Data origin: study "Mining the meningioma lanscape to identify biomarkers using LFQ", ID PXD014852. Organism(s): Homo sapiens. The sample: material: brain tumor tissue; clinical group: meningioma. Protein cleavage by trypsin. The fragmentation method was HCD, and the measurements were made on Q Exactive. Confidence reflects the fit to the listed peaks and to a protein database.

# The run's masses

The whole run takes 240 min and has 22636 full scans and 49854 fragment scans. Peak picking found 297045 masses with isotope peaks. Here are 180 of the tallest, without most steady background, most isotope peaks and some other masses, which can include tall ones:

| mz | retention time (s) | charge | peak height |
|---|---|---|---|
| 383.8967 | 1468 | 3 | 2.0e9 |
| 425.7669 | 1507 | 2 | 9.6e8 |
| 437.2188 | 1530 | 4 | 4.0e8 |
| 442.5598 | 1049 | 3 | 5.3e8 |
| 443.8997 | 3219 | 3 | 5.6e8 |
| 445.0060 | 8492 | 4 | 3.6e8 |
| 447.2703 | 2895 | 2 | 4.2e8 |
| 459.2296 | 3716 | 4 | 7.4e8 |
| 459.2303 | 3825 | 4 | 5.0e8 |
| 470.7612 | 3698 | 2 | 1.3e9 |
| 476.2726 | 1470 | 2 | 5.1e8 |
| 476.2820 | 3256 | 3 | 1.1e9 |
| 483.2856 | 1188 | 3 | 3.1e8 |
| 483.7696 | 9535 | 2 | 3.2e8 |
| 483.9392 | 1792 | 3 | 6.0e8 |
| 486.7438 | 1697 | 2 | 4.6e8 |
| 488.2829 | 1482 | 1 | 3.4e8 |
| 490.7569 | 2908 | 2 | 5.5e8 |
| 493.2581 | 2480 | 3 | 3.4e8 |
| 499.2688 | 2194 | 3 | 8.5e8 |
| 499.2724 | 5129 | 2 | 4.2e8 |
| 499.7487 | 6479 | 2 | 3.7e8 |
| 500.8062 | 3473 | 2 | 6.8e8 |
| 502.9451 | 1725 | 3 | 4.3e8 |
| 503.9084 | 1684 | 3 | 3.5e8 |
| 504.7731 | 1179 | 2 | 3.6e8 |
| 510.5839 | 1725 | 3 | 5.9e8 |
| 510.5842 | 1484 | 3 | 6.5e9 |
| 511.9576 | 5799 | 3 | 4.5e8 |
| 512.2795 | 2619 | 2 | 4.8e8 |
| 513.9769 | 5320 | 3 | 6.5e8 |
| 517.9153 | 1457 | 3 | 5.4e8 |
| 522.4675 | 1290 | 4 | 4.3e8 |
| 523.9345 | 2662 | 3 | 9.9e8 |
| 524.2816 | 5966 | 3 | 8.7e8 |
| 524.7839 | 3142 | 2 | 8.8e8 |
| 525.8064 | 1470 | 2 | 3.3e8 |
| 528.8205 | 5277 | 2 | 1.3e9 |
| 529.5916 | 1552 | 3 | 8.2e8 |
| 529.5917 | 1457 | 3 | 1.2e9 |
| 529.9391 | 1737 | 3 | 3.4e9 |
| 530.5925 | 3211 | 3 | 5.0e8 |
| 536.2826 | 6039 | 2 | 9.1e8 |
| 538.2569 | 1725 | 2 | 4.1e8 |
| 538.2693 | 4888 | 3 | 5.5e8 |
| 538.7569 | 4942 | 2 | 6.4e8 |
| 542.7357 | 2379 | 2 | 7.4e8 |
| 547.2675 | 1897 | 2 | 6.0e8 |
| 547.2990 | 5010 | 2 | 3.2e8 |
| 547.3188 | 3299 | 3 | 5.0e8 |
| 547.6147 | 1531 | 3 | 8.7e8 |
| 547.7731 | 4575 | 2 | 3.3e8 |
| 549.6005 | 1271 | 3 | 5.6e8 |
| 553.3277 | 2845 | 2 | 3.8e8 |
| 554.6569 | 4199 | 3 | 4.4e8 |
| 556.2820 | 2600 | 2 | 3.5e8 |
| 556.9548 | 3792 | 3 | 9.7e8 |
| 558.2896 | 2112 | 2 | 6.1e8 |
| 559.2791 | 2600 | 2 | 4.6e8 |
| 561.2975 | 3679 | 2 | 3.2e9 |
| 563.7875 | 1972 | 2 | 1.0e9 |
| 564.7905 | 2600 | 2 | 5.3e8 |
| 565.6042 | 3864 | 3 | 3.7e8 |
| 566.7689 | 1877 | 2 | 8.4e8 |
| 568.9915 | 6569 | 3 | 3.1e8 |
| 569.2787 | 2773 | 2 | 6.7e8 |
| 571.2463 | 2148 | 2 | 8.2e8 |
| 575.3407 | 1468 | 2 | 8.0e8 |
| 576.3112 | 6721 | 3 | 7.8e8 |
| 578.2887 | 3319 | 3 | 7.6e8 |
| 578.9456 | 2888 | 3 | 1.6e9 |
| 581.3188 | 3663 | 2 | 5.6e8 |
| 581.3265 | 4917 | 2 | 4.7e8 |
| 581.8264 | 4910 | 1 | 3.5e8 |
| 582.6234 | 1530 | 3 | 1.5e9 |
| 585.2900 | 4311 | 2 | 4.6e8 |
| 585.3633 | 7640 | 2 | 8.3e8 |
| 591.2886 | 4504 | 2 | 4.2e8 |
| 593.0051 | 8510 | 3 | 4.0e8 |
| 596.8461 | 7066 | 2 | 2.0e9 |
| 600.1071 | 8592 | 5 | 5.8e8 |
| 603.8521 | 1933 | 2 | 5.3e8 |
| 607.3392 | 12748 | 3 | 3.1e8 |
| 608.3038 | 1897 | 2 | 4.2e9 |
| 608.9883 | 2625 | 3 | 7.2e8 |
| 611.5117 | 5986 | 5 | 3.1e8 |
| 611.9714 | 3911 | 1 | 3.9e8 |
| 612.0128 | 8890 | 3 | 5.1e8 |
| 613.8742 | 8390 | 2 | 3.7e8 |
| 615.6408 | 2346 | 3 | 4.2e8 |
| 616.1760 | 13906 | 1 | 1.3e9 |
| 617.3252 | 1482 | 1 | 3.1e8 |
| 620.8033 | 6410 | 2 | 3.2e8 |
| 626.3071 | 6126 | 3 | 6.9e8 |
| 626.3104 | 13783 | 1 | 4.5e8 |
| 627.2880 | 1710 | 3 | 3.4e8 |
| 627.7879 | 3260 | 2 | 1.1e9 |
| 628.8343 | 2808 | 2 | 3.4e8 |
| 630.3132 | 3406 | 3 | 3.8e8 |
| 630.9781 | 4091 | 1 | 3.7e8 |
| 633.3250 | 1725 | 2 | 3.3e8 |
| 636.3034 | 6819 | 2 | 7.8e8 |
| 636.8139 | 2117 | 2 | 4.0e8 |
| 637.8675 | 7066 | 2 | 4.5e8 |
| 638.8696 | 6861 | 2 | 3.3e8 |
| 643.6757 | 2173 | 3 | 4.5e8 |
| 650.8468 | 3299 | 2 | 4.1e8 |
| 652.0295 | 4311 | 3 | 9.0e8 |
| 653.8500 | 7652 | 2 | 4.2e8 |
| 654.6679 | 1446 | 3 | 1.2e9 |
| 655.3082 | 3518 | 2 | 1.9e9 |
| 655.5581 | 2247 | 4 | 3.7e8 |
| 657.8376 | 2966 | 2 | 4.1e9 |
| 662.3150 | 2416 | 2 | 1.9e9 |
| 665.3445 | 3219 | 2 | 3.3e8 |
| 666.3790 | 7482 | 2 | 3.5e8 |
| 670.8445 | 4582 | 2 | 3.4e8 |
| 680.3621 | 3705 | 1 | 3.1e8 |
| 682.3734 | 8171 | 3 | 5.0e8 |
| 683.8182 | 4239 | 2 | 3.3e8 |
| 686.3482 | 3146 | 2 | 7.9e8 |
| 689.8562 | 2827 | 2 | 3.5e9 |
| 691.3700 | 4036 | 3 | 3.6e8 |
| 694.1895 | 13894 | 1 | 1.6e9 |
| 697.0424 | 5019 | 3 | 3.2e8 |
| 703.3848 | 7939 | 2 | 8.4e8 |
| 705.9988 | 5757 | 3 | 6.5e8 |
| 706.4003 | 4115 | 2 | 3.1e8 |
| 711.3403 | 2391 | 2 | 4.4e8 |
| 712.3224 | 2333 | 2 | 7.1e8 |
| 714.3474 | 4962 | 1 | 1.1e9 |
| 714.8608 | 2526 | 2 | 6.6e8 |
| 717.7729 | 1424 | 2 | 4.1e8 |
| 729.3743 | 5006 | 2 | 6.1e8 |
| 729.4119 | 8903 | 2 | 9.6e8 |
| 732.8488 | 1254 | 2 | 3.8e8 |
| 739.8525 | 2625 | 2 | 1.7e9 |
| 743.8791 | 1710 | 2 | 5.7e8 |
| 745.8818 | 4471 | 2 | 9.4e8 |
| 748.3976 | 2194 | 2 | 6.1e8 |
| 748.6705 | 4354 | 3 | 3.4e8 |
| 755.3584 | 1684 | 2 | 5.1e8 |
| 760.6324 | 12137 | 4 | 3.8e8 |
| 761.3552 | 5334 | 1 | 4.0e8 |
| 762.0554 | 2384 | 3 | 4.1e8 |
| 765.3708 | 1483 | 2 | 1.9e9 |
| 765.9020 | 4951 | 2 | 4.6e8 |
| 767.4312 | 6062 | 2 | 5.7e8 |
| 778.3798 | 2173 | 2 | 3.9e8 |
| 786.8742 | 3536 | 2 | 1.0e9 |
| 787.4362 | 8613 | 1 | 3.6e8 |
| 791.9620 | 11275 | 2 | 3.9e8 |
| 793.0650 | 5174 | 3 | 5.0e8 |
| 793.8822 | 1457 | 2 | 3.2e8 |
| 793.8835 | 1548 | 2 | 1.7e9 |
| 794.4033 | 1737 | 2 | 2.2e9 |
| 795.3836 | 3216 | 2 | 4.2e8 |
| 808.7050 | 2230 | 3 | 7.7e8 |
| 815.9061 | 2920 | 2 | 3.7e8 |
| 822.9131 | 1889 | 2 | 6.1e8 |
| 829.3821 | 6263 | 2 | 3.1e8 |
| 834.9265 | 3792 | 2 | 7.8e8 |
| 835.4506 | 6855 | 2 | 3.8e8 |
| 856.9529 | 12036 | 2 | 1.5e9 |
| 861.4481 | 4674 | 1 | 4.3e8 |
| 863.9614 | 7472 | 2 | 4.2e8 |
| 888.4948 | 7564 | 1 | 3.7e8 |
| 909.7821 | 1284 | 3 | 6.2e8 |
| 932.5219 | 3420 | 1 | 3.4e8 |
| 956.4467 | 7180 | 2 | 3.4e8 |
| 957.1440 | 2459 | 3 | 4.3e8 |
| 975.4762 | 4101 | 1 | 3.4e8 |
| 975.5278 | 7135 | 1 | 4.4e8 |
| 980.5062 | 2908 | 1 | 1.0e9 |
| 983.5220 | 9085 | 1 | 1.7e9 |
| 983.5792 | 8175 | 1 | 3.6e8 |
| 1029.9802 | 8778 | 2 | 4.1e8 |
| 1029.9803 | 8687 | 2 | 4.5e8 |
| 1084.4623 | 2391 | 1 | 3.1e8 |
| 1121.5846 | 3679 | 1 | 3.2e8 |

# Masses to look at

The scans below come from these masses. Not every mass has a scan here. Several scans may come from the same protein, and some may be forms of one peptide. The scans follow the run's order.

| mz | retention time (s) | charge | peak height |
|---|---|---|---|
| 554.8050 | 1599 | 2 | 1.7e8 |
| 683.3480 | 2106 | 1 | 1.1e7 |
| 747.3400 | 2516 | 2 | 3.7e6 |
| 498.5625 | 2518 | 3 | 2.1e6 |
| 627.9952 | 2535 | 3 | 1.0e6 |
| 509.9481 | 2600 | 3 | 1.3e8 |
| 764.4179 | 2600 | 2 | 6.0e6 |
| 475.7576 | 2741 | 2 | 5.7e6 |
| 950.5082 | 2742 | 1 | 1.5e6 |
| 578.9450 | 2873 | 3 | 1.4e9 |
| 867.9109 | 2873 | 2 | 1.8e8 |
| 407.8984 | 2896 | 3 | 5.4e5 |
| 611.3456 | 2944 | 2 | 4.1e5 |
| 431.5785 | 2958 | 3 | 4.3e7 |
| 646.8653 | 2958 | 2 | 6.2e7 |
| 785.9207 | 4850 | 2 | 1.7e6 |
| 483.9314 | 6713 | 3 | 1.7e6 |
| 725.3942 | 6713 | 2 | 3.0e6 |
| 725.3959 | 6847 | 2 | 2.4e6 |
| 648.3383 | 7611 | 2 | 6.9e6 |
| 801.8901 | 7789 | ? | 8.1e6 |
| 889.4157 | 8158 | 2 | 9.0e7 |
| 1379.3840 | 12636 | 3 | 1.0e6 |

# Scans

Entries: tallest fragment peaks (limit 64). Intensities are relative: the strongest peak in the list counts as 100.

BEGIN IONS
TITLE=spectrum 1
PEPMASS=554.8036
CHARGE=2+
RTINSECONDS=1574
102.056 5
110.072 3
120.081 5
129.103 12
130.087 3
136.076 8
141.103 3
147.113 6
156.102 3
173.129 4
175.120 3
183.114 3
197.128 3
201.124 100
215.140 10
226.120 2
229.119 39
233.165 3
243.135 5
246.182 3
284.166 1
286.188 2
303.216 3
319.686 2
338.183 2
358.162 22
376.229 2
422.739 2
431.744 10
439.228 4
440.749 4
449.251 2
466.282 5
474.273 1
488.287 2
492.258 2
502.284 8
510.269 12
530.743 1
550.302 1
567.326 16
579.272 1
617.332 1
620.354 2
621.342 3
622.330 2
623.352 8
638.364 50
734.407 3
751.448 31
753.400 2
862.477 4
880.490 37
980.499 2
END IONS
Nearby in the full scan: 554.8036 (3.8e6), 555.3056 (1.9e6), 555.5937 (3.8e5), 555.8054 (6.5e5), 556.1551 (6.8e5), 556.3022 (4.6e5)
Candidates, best first:
#1 DIEIATYRK	99%
What each peak is: {"imm(E)": 102.056, "y1-18": 129.103, "y1-17": 130.087, "imm(Y)": 136.076, "y1": 147.113, "a2": 201.124, "IE-28 internal": 215.140, "b2": 229.119, "IE internal": 243.135, "y4^2+": 284.166, "y2-17": 286.188, "y2": 303.216, "y5^2+": 319.686, "b3": 358.162, "y6^2+": 376.229, "y7-18^2+": 431.744, "y7^2+": 440.749, "y3-17": 449.251, "y3": 466.282, "y8-18^2+": 488.287, "ATYR internal": 492.258, "y4-17": 550.302, "y4": 567.326, "y5-18": 620.354, "y5-17": 621.342, "y5": 638.364, "y6": 751.448, "y7-18": 862.477, "y7": 880.490}

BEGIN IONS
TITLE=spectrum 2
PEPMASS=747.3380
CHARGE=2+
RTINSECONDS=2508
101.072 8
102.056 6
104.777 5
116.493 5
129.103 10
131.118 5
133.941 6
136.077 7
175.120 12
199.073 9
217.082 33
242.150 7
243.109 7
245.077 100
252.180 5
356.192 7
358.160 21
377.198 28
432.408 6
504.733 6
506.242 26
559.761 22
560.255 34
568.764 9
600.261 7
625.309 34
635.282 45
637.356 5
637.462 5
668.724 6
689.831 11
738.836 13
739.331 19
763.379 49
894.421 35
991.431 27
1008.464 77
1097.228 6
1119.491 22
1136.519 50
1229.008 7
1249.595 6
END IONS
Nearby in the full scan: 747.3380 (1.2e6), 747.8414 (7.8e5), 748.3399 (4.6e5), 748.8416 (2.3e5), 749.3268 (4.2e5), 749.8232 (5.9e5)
Candidates, best first:
#1 DEIQNMKEEMAR	99%
What each peak is: {"imm(Q)": 101.072, "imm(E)": 102.056, "y1": 175.120, "a2": 217.082, "IQ internal": 242.150, "QN internal": 243.109, "b2": 245.077, "IQN internal": 356.192, "b3": 358.160, "y3": 377.198, "y8^2+": 504.733, "y4": 506.242, "y9-18^2+": 559.761, "y9-17^2+": 560.255, "y9^2+": 568.764, "b5": 600.261, "y10^2+": 625.309, "y5": 635.282, "y11^2+": 689.831, "precursor-17^2+": 738.836, "y6": 763.379, "y7": 894.421, "y8-17": 991.431, "y8": 1008.464, "y9-17": 1119.491, "y9": 1136.519, "y10": 1249.595}

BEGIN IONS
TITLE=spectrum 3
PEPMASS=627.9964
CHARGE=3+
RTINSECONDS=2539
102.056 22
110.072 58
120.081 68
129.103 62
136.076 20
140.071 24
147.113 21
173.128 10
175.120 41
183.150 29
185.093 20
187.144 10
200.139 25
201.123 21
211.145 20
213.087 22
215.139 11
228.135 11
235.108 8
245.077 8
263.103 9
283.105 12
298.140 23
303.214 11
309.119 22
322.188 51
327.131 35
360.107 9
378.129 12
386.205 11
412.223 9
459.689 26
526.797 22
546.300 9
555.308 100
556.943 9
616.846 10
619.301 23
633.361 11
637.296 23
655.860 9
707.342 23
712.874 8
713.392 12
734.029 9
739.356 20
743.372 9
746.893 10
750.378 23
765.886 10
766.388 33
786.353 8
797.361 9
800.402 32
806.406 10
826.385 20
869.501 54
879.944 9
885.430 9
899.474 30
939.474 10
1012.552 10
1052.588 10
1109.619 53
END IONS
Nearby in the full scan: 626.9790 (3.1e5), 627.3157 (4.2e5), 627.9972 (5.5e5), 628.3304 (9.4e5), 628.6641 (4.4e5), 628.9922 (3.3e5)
Candidates, best first:
#1 ETNLDSLPLVDTH(cam)SKR	35%
What each peak is: {"a1": 102.056, "imm(H)": 110.072, "y1": 175.120, "b2-18": 213.087, "y2": 303.214, "b3-18": 327.131, "y9-18^2+": 546.300, "y9^2+": 555.308, "y12^2+": 712.874, "y6": 800.402, "y7": 899.474, "y8": 1012.552, "y9": 1109.619}

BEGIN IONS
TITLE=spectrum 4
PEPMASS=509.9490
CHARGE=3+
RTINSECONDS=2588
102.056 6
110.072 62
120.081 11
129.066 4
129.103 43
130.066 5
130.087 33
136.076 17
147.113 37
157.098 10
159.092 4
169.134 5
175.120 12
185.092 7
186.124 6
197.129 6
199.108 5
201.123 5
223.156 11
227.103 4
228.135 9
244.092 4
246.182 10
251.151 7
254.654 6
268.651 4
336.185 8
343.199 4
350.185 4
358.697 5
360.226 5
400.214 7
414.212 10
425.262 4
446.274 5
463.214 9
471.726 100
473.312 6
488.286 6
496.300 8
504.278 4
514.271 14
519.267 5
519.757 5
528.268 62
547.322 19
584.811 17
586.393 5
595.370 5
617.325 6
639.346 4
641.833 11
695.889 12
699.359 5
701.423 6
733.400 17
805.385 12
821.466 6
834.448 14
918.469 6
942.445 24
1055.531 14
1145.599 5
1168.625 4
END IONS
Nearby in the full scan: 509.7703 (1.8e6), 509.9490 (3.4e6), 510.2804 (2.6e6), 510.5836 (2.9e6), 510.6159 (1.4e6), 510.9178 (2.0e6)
Candidates, best first:
#1 HLREYQDLLNVK	99%
What each peak is: {"imm(E)": 102.056, "imm(H)": 110.072, "y1-18": 129.103, "y1-17": 130.087, "imm(Y)": 136.076, "y1": 147.113, "a2": 223.156, "LN internal": 228.135, "QD internal": 244.092, "y2": 246.182, "b2": 251.151, "b4^2+": 268.651, "y3-17": 343.199, "b5^2+": 350.185, "y3": 360.226, "b6^2+": 414.212, "b7-17^2+": 463.214, "b7^2+": 471.726, "y4": 473.312, "precursor-17^3+": 504.278, "b4-17": 519.267, "b8-17^2+": 519.757, "b8^2+": 528.268, "b9^2+": 584.811, "y5": 586.393, "y10^2+": 639.346, "b10^2+": 641.833, "y11^2+": 695.889, "b5": 699.359, "y6": 701.423, "b7": 942.445, "b8": 1055.531, "b9": 1168.625}

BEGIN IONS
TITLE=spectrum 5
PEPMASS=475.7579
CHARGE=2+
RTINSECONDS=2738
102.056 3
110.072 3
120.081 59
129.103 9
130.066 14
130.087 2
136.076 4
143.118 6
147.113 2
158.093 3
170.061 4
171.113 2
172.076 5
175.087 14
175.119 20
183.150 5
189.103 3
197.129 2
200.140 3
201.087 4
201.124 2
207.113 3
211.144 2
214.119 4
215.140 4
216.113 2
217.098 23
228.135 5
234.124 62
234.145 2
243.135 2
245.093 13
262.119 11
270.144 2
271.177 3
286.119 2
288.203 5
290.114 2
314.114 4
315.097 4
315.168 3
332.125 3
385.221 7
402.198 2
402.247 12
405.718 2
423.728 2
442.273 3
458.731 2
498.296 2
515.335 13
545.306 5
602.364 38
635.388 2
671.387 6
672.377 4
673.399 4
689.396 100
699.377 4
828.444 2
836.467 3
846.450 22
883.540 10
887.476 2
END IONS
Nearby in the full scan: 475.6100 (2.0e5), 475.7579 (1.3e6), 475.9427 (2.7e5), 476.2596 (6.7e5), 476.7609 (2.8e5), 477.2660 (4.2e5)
Candidates, best first:
#1 NFSSLNLR	99%
What each peak is: {"imm(F)": 120.081, "y1-17": 158.093, "y1": 175.119, "LN-28 internal": 200.140, "SL internal": 201.124, "LN internal": 228.135, "a2": 234.124, "b2-17": 245.093, "b2": 262.119, "y2-17": 271.177, "y2": 288.203, "SLN internal": 315.168, "b3-17": 332.125, "y3-17": 385.221, "SSLN internal": 402.198, "y3": 402.247, "y4": 515.335, "y5": 602.364, "y6-18": 671.387, "y6": 689.396, "y7": 836.467}

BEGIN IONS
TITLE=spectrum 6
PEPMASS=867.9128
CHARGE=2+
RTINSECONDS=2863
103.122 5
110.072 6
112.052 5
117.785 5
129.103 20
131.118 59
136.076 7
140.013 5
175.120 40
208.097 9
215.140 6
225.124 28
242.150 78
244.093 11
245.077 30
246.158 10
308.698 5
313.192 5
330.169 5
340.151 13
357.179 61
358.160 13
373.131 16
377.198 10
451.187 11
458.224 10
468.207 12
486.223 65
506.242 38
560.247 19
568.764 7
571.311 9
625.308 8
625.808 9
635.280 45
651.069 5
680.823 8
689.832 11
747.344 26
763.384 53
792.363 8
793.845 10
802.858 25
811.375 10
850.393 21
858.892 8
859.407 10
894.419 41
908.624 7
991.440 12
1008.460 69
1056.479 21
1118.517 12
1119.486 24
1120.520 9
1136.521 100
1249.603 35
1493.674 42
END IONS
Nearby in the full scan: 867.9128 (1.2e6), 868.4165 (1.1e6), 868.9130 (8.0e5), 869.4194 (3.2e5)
Against scan 2, the neutral mass is about 241.15 Da heavier. The peaks in common include scan 2's y6, y7, y8, y9, y9^2+, y10, y10^2+ and y11^2+. Moved by the same mass: that scan's b2 to 486.223 (b4 here).
Candidates, best first:
#1 LQDEIQNMKEEMAR	99%
What each peak is: {"y1": 175.120, "b2-17": 225.124, "b2": 242.150, "QD internal": 244.093, "DE internal": 245.077, "y2": 246.158, "b3-17": 340.151, "b3": 357.179, "DEI internal": 358.160, "y3": 377.198, "a4": 458.224, "b4-18": 468.207, "b4": 486.223, "y4": 506.242, "y9-17^2+": 560.247, "y9^2+": 568.764, "y10^2+": 625.308, "y10^2+ iso1": 625.808, "y5": 635.280, "y11-18^2+": 680.823, "y11^2+": 689.832, "y12^2+": 747.344, "y6": 763.384, "y13-17^2+": 802.858, "y13^2+": 811.375, "precursor-17^2+": 859.407, "y7": 894.419, "y8-17": 991.440, "y8": 1008.460, "y9-18": 1118.517, "y9-17": 1119.486, "y9": 1136.521, "y10": 1249.603, "y12": 1493.674}

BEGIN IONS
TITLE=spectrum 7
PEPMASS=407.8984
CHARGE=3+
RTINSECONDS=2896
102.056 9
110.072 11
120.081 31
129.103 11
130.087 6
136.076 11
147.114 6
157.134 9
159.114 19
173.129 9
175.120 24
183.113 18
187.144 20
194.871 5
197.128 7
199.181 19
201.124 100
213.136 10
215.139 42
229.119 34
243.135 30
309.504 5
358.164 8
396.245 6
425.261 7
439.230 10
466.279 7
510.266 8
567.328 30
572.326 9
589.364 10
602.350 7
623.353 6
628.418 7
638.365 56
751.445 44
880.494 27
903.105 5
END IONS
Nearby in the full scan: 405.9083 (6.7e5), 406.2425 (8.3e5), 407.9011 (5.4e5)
Compared with scan 1, this peptide measures about 113.08 Da heavier. Recurring here: scan 1's y1, y3, y4, y5, y6 and y7.
Candidates, best first:
#1 LDIEIATYRK	99%
What each peak is: {"imm(E)": 102.056, "y1-18": 129.103, "y1-17": 130.087, "imm(Y)": 136.076, "y1": 147.114, "a2": 201.124, "IE-28 internal": 215.139, "b2": 229.119, "IE internal": 243.135, "DIE internal": 358.164, "y3": 466.279, "y4": 567.328, "y5": 638.365, "y6": 751.445, "y7": 880.494}

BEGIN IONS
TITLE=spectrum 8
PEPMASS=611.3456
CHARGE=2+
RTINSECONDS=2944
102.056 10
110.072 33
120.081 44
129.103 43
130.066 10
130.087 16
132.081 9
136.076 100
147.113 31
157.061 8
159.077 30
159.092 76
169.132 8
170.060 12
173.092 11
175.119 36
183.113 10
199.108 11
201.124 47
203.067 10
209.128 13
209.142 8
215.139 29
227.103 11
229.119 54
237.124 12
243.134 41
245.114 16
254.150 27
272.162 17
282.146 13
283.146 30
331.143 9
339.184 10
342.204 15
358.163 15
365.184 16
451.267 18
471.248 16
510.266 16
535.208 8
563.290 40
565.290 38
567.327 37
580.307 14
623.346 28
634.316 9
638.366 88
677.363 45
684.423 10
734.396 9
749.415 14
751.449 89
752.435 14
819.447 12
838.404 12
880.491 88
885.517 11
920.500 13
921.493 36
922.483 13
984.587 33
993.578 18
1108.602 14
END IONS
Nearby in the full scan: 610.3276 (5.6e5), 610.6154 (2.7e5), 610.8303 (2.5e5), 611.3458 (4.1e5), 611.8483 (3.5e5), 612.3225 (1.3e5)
Same neutral mass as scan 7, in a different charge state. The peaks in common include scan 7's b2, y1, y4, y5, y6 and y7.
Candidates, best first:
#1 LDIEIATYRK	99%
What each peak is: {"imm(E)": 102.056, "y1-18": 129.103, "y1-17": 130.087, "imm(Y)": 136.076, "y1": 147.113, "a2": 201.124, "b2": 229.119, "b3": 342.204, "DIE internal": 358.163, "b4": 471.248, "y4": 567.327, "y5": 638.366, "y6": 751.449, "y7": 880.491, "y8": 993.578, "y9": 1108.602}

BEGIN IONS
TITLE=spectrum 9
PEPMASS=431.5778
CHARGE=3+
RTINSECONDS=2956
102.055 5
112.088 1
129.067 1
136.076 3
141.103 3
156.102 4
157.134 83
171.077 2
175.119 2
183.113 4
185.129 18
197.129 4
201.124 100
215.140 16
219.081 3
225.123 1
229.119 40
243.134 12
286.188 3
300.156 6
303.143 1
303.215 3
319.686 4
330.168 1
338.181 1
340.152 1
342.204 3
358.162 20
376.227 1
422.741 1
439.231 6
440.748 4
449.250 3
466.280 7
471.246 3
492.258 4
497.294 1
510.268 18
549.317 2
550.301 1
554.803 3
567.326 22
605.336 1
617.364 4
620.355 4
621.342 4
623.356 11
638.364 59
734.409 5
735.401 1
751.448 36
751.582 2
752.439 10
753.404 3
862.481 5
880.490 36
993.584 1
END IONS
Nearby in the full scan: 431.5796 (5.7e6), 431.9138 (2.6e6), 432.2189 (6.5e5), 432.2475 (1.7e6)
Relative to scan 8, the neutral mass is about 71.03 Da heavier. The peaks in common include that scan's y4, y5, y6, y7 and y8. Moved by the same mass: that scan's b2 to 300.156 (b3 here).
Candidates, best first:
#1 ALDIEIATYRK	99%
What each peak is: {"imm(E)": 102.055, "imm(R-17)": 112.088, "imm(Y)": 136.076, "a2": 157.134, "b2": 185.129, "LD-28 internal": 201.124, "IE-28 internal": 215.140, "IE-18 internal": 225.123, "LD internal": 229.119, "IE internal": 243.134, "y2-17": 286.188, "b3": 300.156, "y2": 303.215, "y5^2+": 319.686, "DIE-18 internal": 340.152, "LDI internal": 342.204, "DIE internal": 358.162, "y6^2+": 376.227, "y7^2+": 440.748, "y3-17": 449.250, "y3": 466.280, "LDIE internal": 471.246, "ATYR internal": 492.258, "y8^2+": 497.294, "y4-18": 549.317, "y4-17": 550.301, "y9^2+": 554.803, "y4": 567.326, "y5-18": 620.355, "y5-17": 621.342, "y5": 638.364, "y6": 751.448, "y7-18": 862.481, "y7": 880.490, "y8": 993.584}

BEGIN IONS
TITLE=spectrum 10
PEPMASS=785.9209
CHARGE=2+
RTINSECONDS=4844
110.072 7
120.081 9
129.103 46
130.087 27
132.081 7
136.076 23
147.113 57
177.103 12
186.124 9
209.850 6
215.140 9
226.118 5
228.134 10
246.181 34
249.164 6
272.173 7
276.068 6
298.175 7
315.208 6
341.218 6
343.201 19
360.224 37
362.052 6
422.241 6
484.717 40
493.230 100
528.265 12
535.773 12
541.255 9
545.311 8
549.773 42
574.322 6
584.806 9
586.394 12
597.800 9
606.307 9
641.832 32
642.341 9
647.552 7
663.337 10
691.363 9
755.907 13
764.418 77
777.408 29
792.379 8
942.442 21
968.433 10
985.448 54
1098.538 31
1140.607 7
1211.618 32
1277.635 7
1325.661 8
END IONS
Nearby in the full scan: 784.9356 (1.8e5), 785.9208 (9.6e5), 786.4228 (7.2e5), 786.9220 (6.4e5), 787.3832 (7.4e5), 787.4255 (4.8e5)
Candidates, best first: no confident match

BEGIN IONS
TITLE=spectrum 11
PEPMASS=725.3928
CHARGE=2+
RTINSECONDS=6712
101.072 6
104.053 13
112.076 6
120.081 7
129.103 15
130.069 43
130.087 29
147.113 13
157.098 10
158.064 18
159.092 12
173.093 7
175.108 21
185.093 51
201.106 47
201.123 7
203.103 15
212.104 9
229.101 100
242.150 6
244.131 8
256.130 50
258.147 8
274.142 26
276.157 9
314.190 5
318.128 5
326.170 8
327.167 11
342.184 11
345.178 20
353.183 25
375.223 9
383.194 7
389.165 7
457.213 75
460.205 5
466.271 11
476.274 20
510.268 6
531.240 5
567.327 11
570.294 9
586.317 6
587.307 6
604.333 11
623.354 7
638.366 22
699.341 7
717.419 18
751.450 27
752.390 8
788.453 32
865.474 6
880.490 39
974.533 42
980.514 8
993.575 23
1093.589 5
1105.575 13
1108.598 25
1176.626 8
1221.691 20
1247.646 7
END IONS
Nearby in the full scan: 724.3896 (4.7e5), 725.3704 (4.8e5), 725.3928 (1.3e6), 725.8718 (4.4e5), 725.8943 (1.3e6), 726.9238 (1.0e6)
Compared with scan 9, the neutral mass is about 157.06 Da heavier. Recurring here: scan 9's y4, y5, y6, y7 and y8. Moved by the same mass: scan 9's b2 to 342.184 (b3 here), b3 to 457.213 (b4 here).
Candidates, best first:
#1 (+26)-MALDIEIATYRK	85%
What each peak is: {"imm(M)": 104.053, "y1-18": 129.103, "a1": 130.069, "y1-17": 130.087, "y1": 147.113, "b1": 158.064, "AT internal": 173.093, "a2": 201.106, "b2": 229.101, "a3": 314.190, "b3": 342.184, "b4": 457.213, "y4": 567.327, "b5": 570.294, "y5": 638.366, "b6": 699.341, "y6": 751.450, "y7": 880.490, "y8": 993.575, "y9": 1108.598, "y10": 1221.691}

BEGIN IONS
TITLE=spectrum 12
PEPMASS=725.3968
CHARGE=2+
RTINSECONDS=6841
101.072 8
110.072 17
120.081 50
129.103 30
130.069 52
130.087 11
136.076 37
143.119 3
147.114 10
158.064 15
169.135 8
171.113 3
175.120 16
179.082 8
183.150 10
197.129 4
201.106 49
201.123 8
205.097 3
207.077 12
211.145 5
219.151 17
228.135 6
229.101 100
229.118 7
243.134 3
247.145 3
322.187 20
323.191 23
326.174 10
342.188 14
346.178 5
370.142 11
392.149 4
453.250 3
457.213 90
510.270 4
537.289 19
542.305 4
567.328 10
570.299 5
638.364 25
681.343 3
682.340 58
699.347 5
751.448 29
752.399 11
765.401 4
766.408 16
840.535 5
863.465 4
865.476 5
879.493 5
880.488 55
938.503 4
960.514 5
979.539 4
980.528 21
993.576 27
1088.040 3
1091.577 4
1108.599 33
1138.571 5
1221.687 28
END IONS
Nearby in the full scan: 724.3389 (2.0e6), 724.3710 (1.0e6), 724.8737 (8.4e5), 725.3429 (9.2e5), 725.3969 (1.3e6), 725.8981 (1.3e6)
The same precursor as scan 11, but 2 min later. Recurring here: that scan's y1, y4, y5, y6, y7, y8, y9 and y10.
Candidates, best first:
#1 (+26)-MALDIEIATYRK	85%
What each peak is: {"y1-18": 129.103, "a1": 130.069, "y1-17": 130.087, "imm(Y)": 136.076, "y1": 147.114, "b1": 158.064, "a2": 201.106, "LD-28 internal": 201.123, "b2": 229.101, "LD internal": 229.118, "IE internal": 243.134, "b3": 342.188, "b4": 457.213, "a5": 542.305, "y4": 567.328, "b5": 570.299, "y5": 638.364, "b6": 699.347, "y6": 751.448, "y7-17": 863.465, "y7": 880.488, "y8": 993.576, "y9-17": 1091.577, "y9": 1108.599, "y10": 1221.687}

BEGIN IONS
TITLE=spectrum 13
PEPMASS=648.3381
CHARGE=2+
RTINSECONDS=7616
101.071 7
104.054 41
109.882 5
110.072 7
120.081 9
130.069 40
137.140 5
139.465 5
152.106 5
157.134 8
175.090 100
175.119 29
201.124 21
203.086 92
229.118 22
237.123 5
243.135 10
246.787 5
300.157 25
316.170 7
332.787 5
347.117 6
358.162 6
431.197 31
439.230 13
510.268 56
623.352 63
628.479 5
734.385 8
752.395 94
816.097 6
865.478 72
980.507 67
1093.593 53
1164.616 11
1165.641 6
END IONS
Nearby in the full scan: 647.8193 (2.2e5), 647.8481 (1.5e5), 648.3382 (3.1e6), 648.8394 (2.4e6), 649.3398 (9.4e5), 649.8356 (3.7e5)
Candidates, best first:
#1 MALDIEIATYR	99%
What each peak is: {"imm(M)": 104.054, "a2": 175.090, "y1": 175.119, "LD-28 internal": 201.124, "b2": 203.086, "LD internal": 229.118, "IE internal": 243.135, "ALD internal": 300.157, "b3": 316.170, "DIE internal": 358.162, "b4": 431.197, "y3": 439.230, "y4": 510.268, "y5": 623.352, "y6-18": 734.385, "y6": 752.395, "y7": 865.478, "y8": 980.507, "y9": 1093.593}

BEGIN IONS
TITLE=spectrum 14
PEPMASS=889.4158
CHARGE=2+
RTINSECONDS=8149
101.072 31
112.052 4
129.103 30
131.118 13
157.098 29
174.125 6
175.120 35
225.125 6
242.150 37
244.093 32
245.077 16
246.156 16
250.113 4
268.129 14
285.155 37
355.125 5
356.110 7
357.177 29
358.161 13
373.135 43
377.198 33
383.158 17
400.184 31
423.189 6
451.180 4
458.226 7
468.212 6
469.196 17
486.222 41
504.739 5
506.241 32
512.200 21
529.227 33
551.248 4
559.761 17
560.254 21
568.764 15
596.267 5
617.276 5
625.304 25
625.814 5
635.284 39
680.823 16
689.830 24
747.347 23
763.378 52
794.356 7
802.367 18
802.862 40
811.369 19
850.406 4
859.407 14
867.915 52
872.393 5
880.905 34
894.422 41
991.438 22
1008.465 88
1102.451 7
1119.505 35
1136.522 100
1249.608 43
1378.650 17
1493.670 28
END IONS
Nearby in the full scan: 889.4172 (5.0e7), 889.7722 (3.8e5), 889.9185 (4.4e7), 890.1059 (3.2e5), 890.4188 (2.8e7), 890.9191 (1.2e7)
Compared with scan 6, the neutral mass is about 43.01 Da heavier. Recurring here: that scan's y9, y9^2+, y10, y10^2+, y11^2+, y12, y12^2+ and y13^2+. Shifted by that mass: scan 6's b2 to 285.155, b3 to 400.184, b4 to 529.227.
Candidates, best first:
#1 (carb)-LQDEIQNMKEEMAR	70%
What each peak is: {"imm(Q)": 101.072, "a1": 129.103, "b1": 157.098, "y1": 175.120, "IQ internal": 242.150, "QD internal": 244.093, "DE internal": 245.077, "y2": 246.156, "b2-17": 268.129, "b2": 285.155, "QDE-18 internal": 355.125, "DEI internal": 358.161, "QDE internal": 373.135, "y3": 377.198, "b3-17": 383.158, "b3": 400.184, "QDEI internal": 486.222, "y8^2+": 504.739, "y4": 506.241, "b4-17": 512.200, "b4": 529.227, "y9-18^2+": 559.761, "y9-17^2+": 560.254, "y9^2+": 568.764, "y5-18": 617.276, "y10^2+": 625.304, "y5": 635.284, "y11-18^2+": 680.823, "y11^2+": 689.830, "y12^2+": 747.347, "y6": 763.378, "b13^2+": 802.367, "y13-17^2+": 802.862, "y13^2+": 811.369, "precursor-17^2+": 880.905, "y7": 894.422, "y8-17": 991.438, "y8": 1008.465, "y9-17": 1119.505, "y9": 1136.522, "y10": 1249.608, "y11": 1378.650, "y12": 1493.670}

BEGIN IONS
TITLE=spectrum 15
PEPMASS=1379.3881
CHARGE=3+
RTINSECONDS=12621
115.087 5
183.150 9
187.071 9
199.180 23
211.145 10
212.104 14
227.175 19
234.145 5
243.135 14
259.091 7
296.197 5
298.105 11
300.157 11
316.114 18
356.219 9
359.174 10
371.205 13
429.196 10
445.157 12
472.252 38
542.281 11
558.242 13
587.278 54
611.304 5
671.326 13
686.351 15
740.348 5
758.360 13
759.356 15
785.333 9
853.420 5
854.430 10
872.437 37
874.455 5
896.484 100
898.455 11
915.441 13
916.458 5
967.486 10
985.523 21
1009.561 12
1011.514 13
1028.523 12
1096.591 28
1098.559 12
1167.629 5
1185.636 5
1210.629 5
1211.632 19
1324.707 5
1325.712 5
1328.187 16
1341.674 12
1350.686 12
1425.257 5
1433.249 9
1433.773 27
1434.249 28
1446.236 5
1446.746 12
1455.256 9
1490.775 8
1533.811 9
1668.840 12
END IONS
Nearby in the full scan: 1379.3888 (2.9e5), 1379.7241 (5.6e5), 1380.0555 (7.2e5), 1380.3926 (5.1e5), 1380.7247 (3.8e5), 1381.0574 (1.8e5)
Candidates, best first:
#1 LLEGEESRISLPLPNFSSLNLRETN(deam)LDSLPLVDTHSK isolated at M+1	45%
#2 LLEGEESRISLPLPNFSSLN(deam)LRETNLDSLPLVDTHSK isolated at M+1	20%
#3 LLEGEESRISLPLPN(deam)FSSLNLRETNLDSLPLVDTHSK isolated at M+1	15%
#4 LLEGEESRISLPLPNFSSLNLRETNLDSLPLVDTHSK isolated at M+2	10%
What each peak is, assuming the first: {"LP-28 internal": 183.150, "EG internal": 187.071, "a2": 199.180, "LP internal": 211.145, "PN internal": 212.104, "b2": 227.175, "y2": 234.145, "LE internal": 243.135, "EE internal": 259.091, "EGE-18 internal": 298.105, "LEG internal": 300.157, "EGE internal": 316.114, "b3": 356.219, "PNF internal": 359.174, "y3": 371.205, "LEGE internal": 429.196, "EGEE internal": 445.157, "y4": 472.252, "b5": 542.281, "y5": 587.278, "b6": 671.326, "y6": 686.351, "b7-18": 740.348, "b7": 758.360, "b7 iso1": 759.356, "y8": 896.484, "b18^2+": 985.523, "y9": 1009.561, "y10": 1096.591, "b11-17": 1210.629, "y11": 1211.632, "b12": 1324.707, "b12 iso1": 1325.712, "y26-17^2+": 1446.236, "y26-17^2+ iso1": 1446.746, "b30^2+": 1668.840}

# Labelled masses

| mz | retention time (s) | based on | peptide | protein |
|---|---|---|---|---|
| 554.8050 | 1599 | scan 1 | DIEIATYRK | VIM (or a close relative) |
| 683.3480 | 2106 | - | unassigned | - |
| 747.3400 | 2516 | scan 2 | DEIQNMKEEMAR | VIM |
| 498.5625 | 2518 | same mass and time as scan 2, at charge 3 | DEIQNMKEEMAR | VIM |
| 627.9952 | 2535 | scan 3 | ETNLDSLPLVDTH(cam)SKR (only a guess) | VIM, if the peptide is right |
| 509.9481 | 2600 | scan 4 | HLREYQDLLNVK | VIM (or a close relative) |
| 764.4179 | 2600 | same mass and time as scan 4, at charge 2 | HLREYQDLLNVK | VIM (or a close relative) |
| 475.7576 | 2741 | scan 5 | NFSSLNLR | VIM |
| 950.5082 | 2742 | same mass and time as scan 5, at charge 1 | NFSSLNLR | VIM |
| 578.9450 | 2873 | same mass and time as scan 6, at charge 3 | LQDEIQNMKEEMAR | VIM |
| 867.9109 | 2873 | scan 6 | LQDEIQNMKEEMAR | VIM |
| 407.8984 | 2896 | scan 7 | LDIEIATYRK | VIM (or a close relative) |
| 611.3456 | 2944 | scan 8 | LDIEIATYRK | VIM (or a close relative) |
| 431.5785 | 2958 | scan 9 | ALDIEIATYRK | VIM (or a close relative) |
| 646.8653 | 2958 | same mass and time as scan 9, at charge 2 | ALDIEIATYRK | VIM (or a close relative) |
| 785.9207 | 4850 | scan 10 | unassigned | - |
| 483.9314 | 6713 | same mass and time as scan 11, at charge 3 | (+26)-MALDIEIATYRK | VIM (or a close relative) |
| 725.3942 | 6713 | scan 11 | (+26)-MALDIEIATYRK | VIM (or a close relative) |
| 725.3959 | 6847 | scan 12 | (+26)-MALDIEIATYRK | VIM (or a close relative) |
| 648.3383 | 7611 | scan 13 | MALDIEIATYR | VIM (or a close relative) |
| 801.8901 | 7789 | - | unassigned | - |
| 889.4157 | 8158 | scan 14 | (carb)-LQDEIQNMKEEMAR (uncertain) | VIM, if the peptide is right |
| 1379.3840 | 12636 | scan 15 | LLEGEESRISLPLPNFSSLNLRETN(deam)LDSLPLVDTHSK isolated at M+1 (uncertain) | VIM |

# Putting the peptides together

- Scans 1, 2, 4, 5, 6, 7, 8, 9, 11, 12, 13 and 15: 10 peptides of Vimentin (VIM, P08670). These scans cover residues 365-439 of its 466 residues. 6 of the peptides could also come from a close relative. Scans 3 and 14 may belong here too.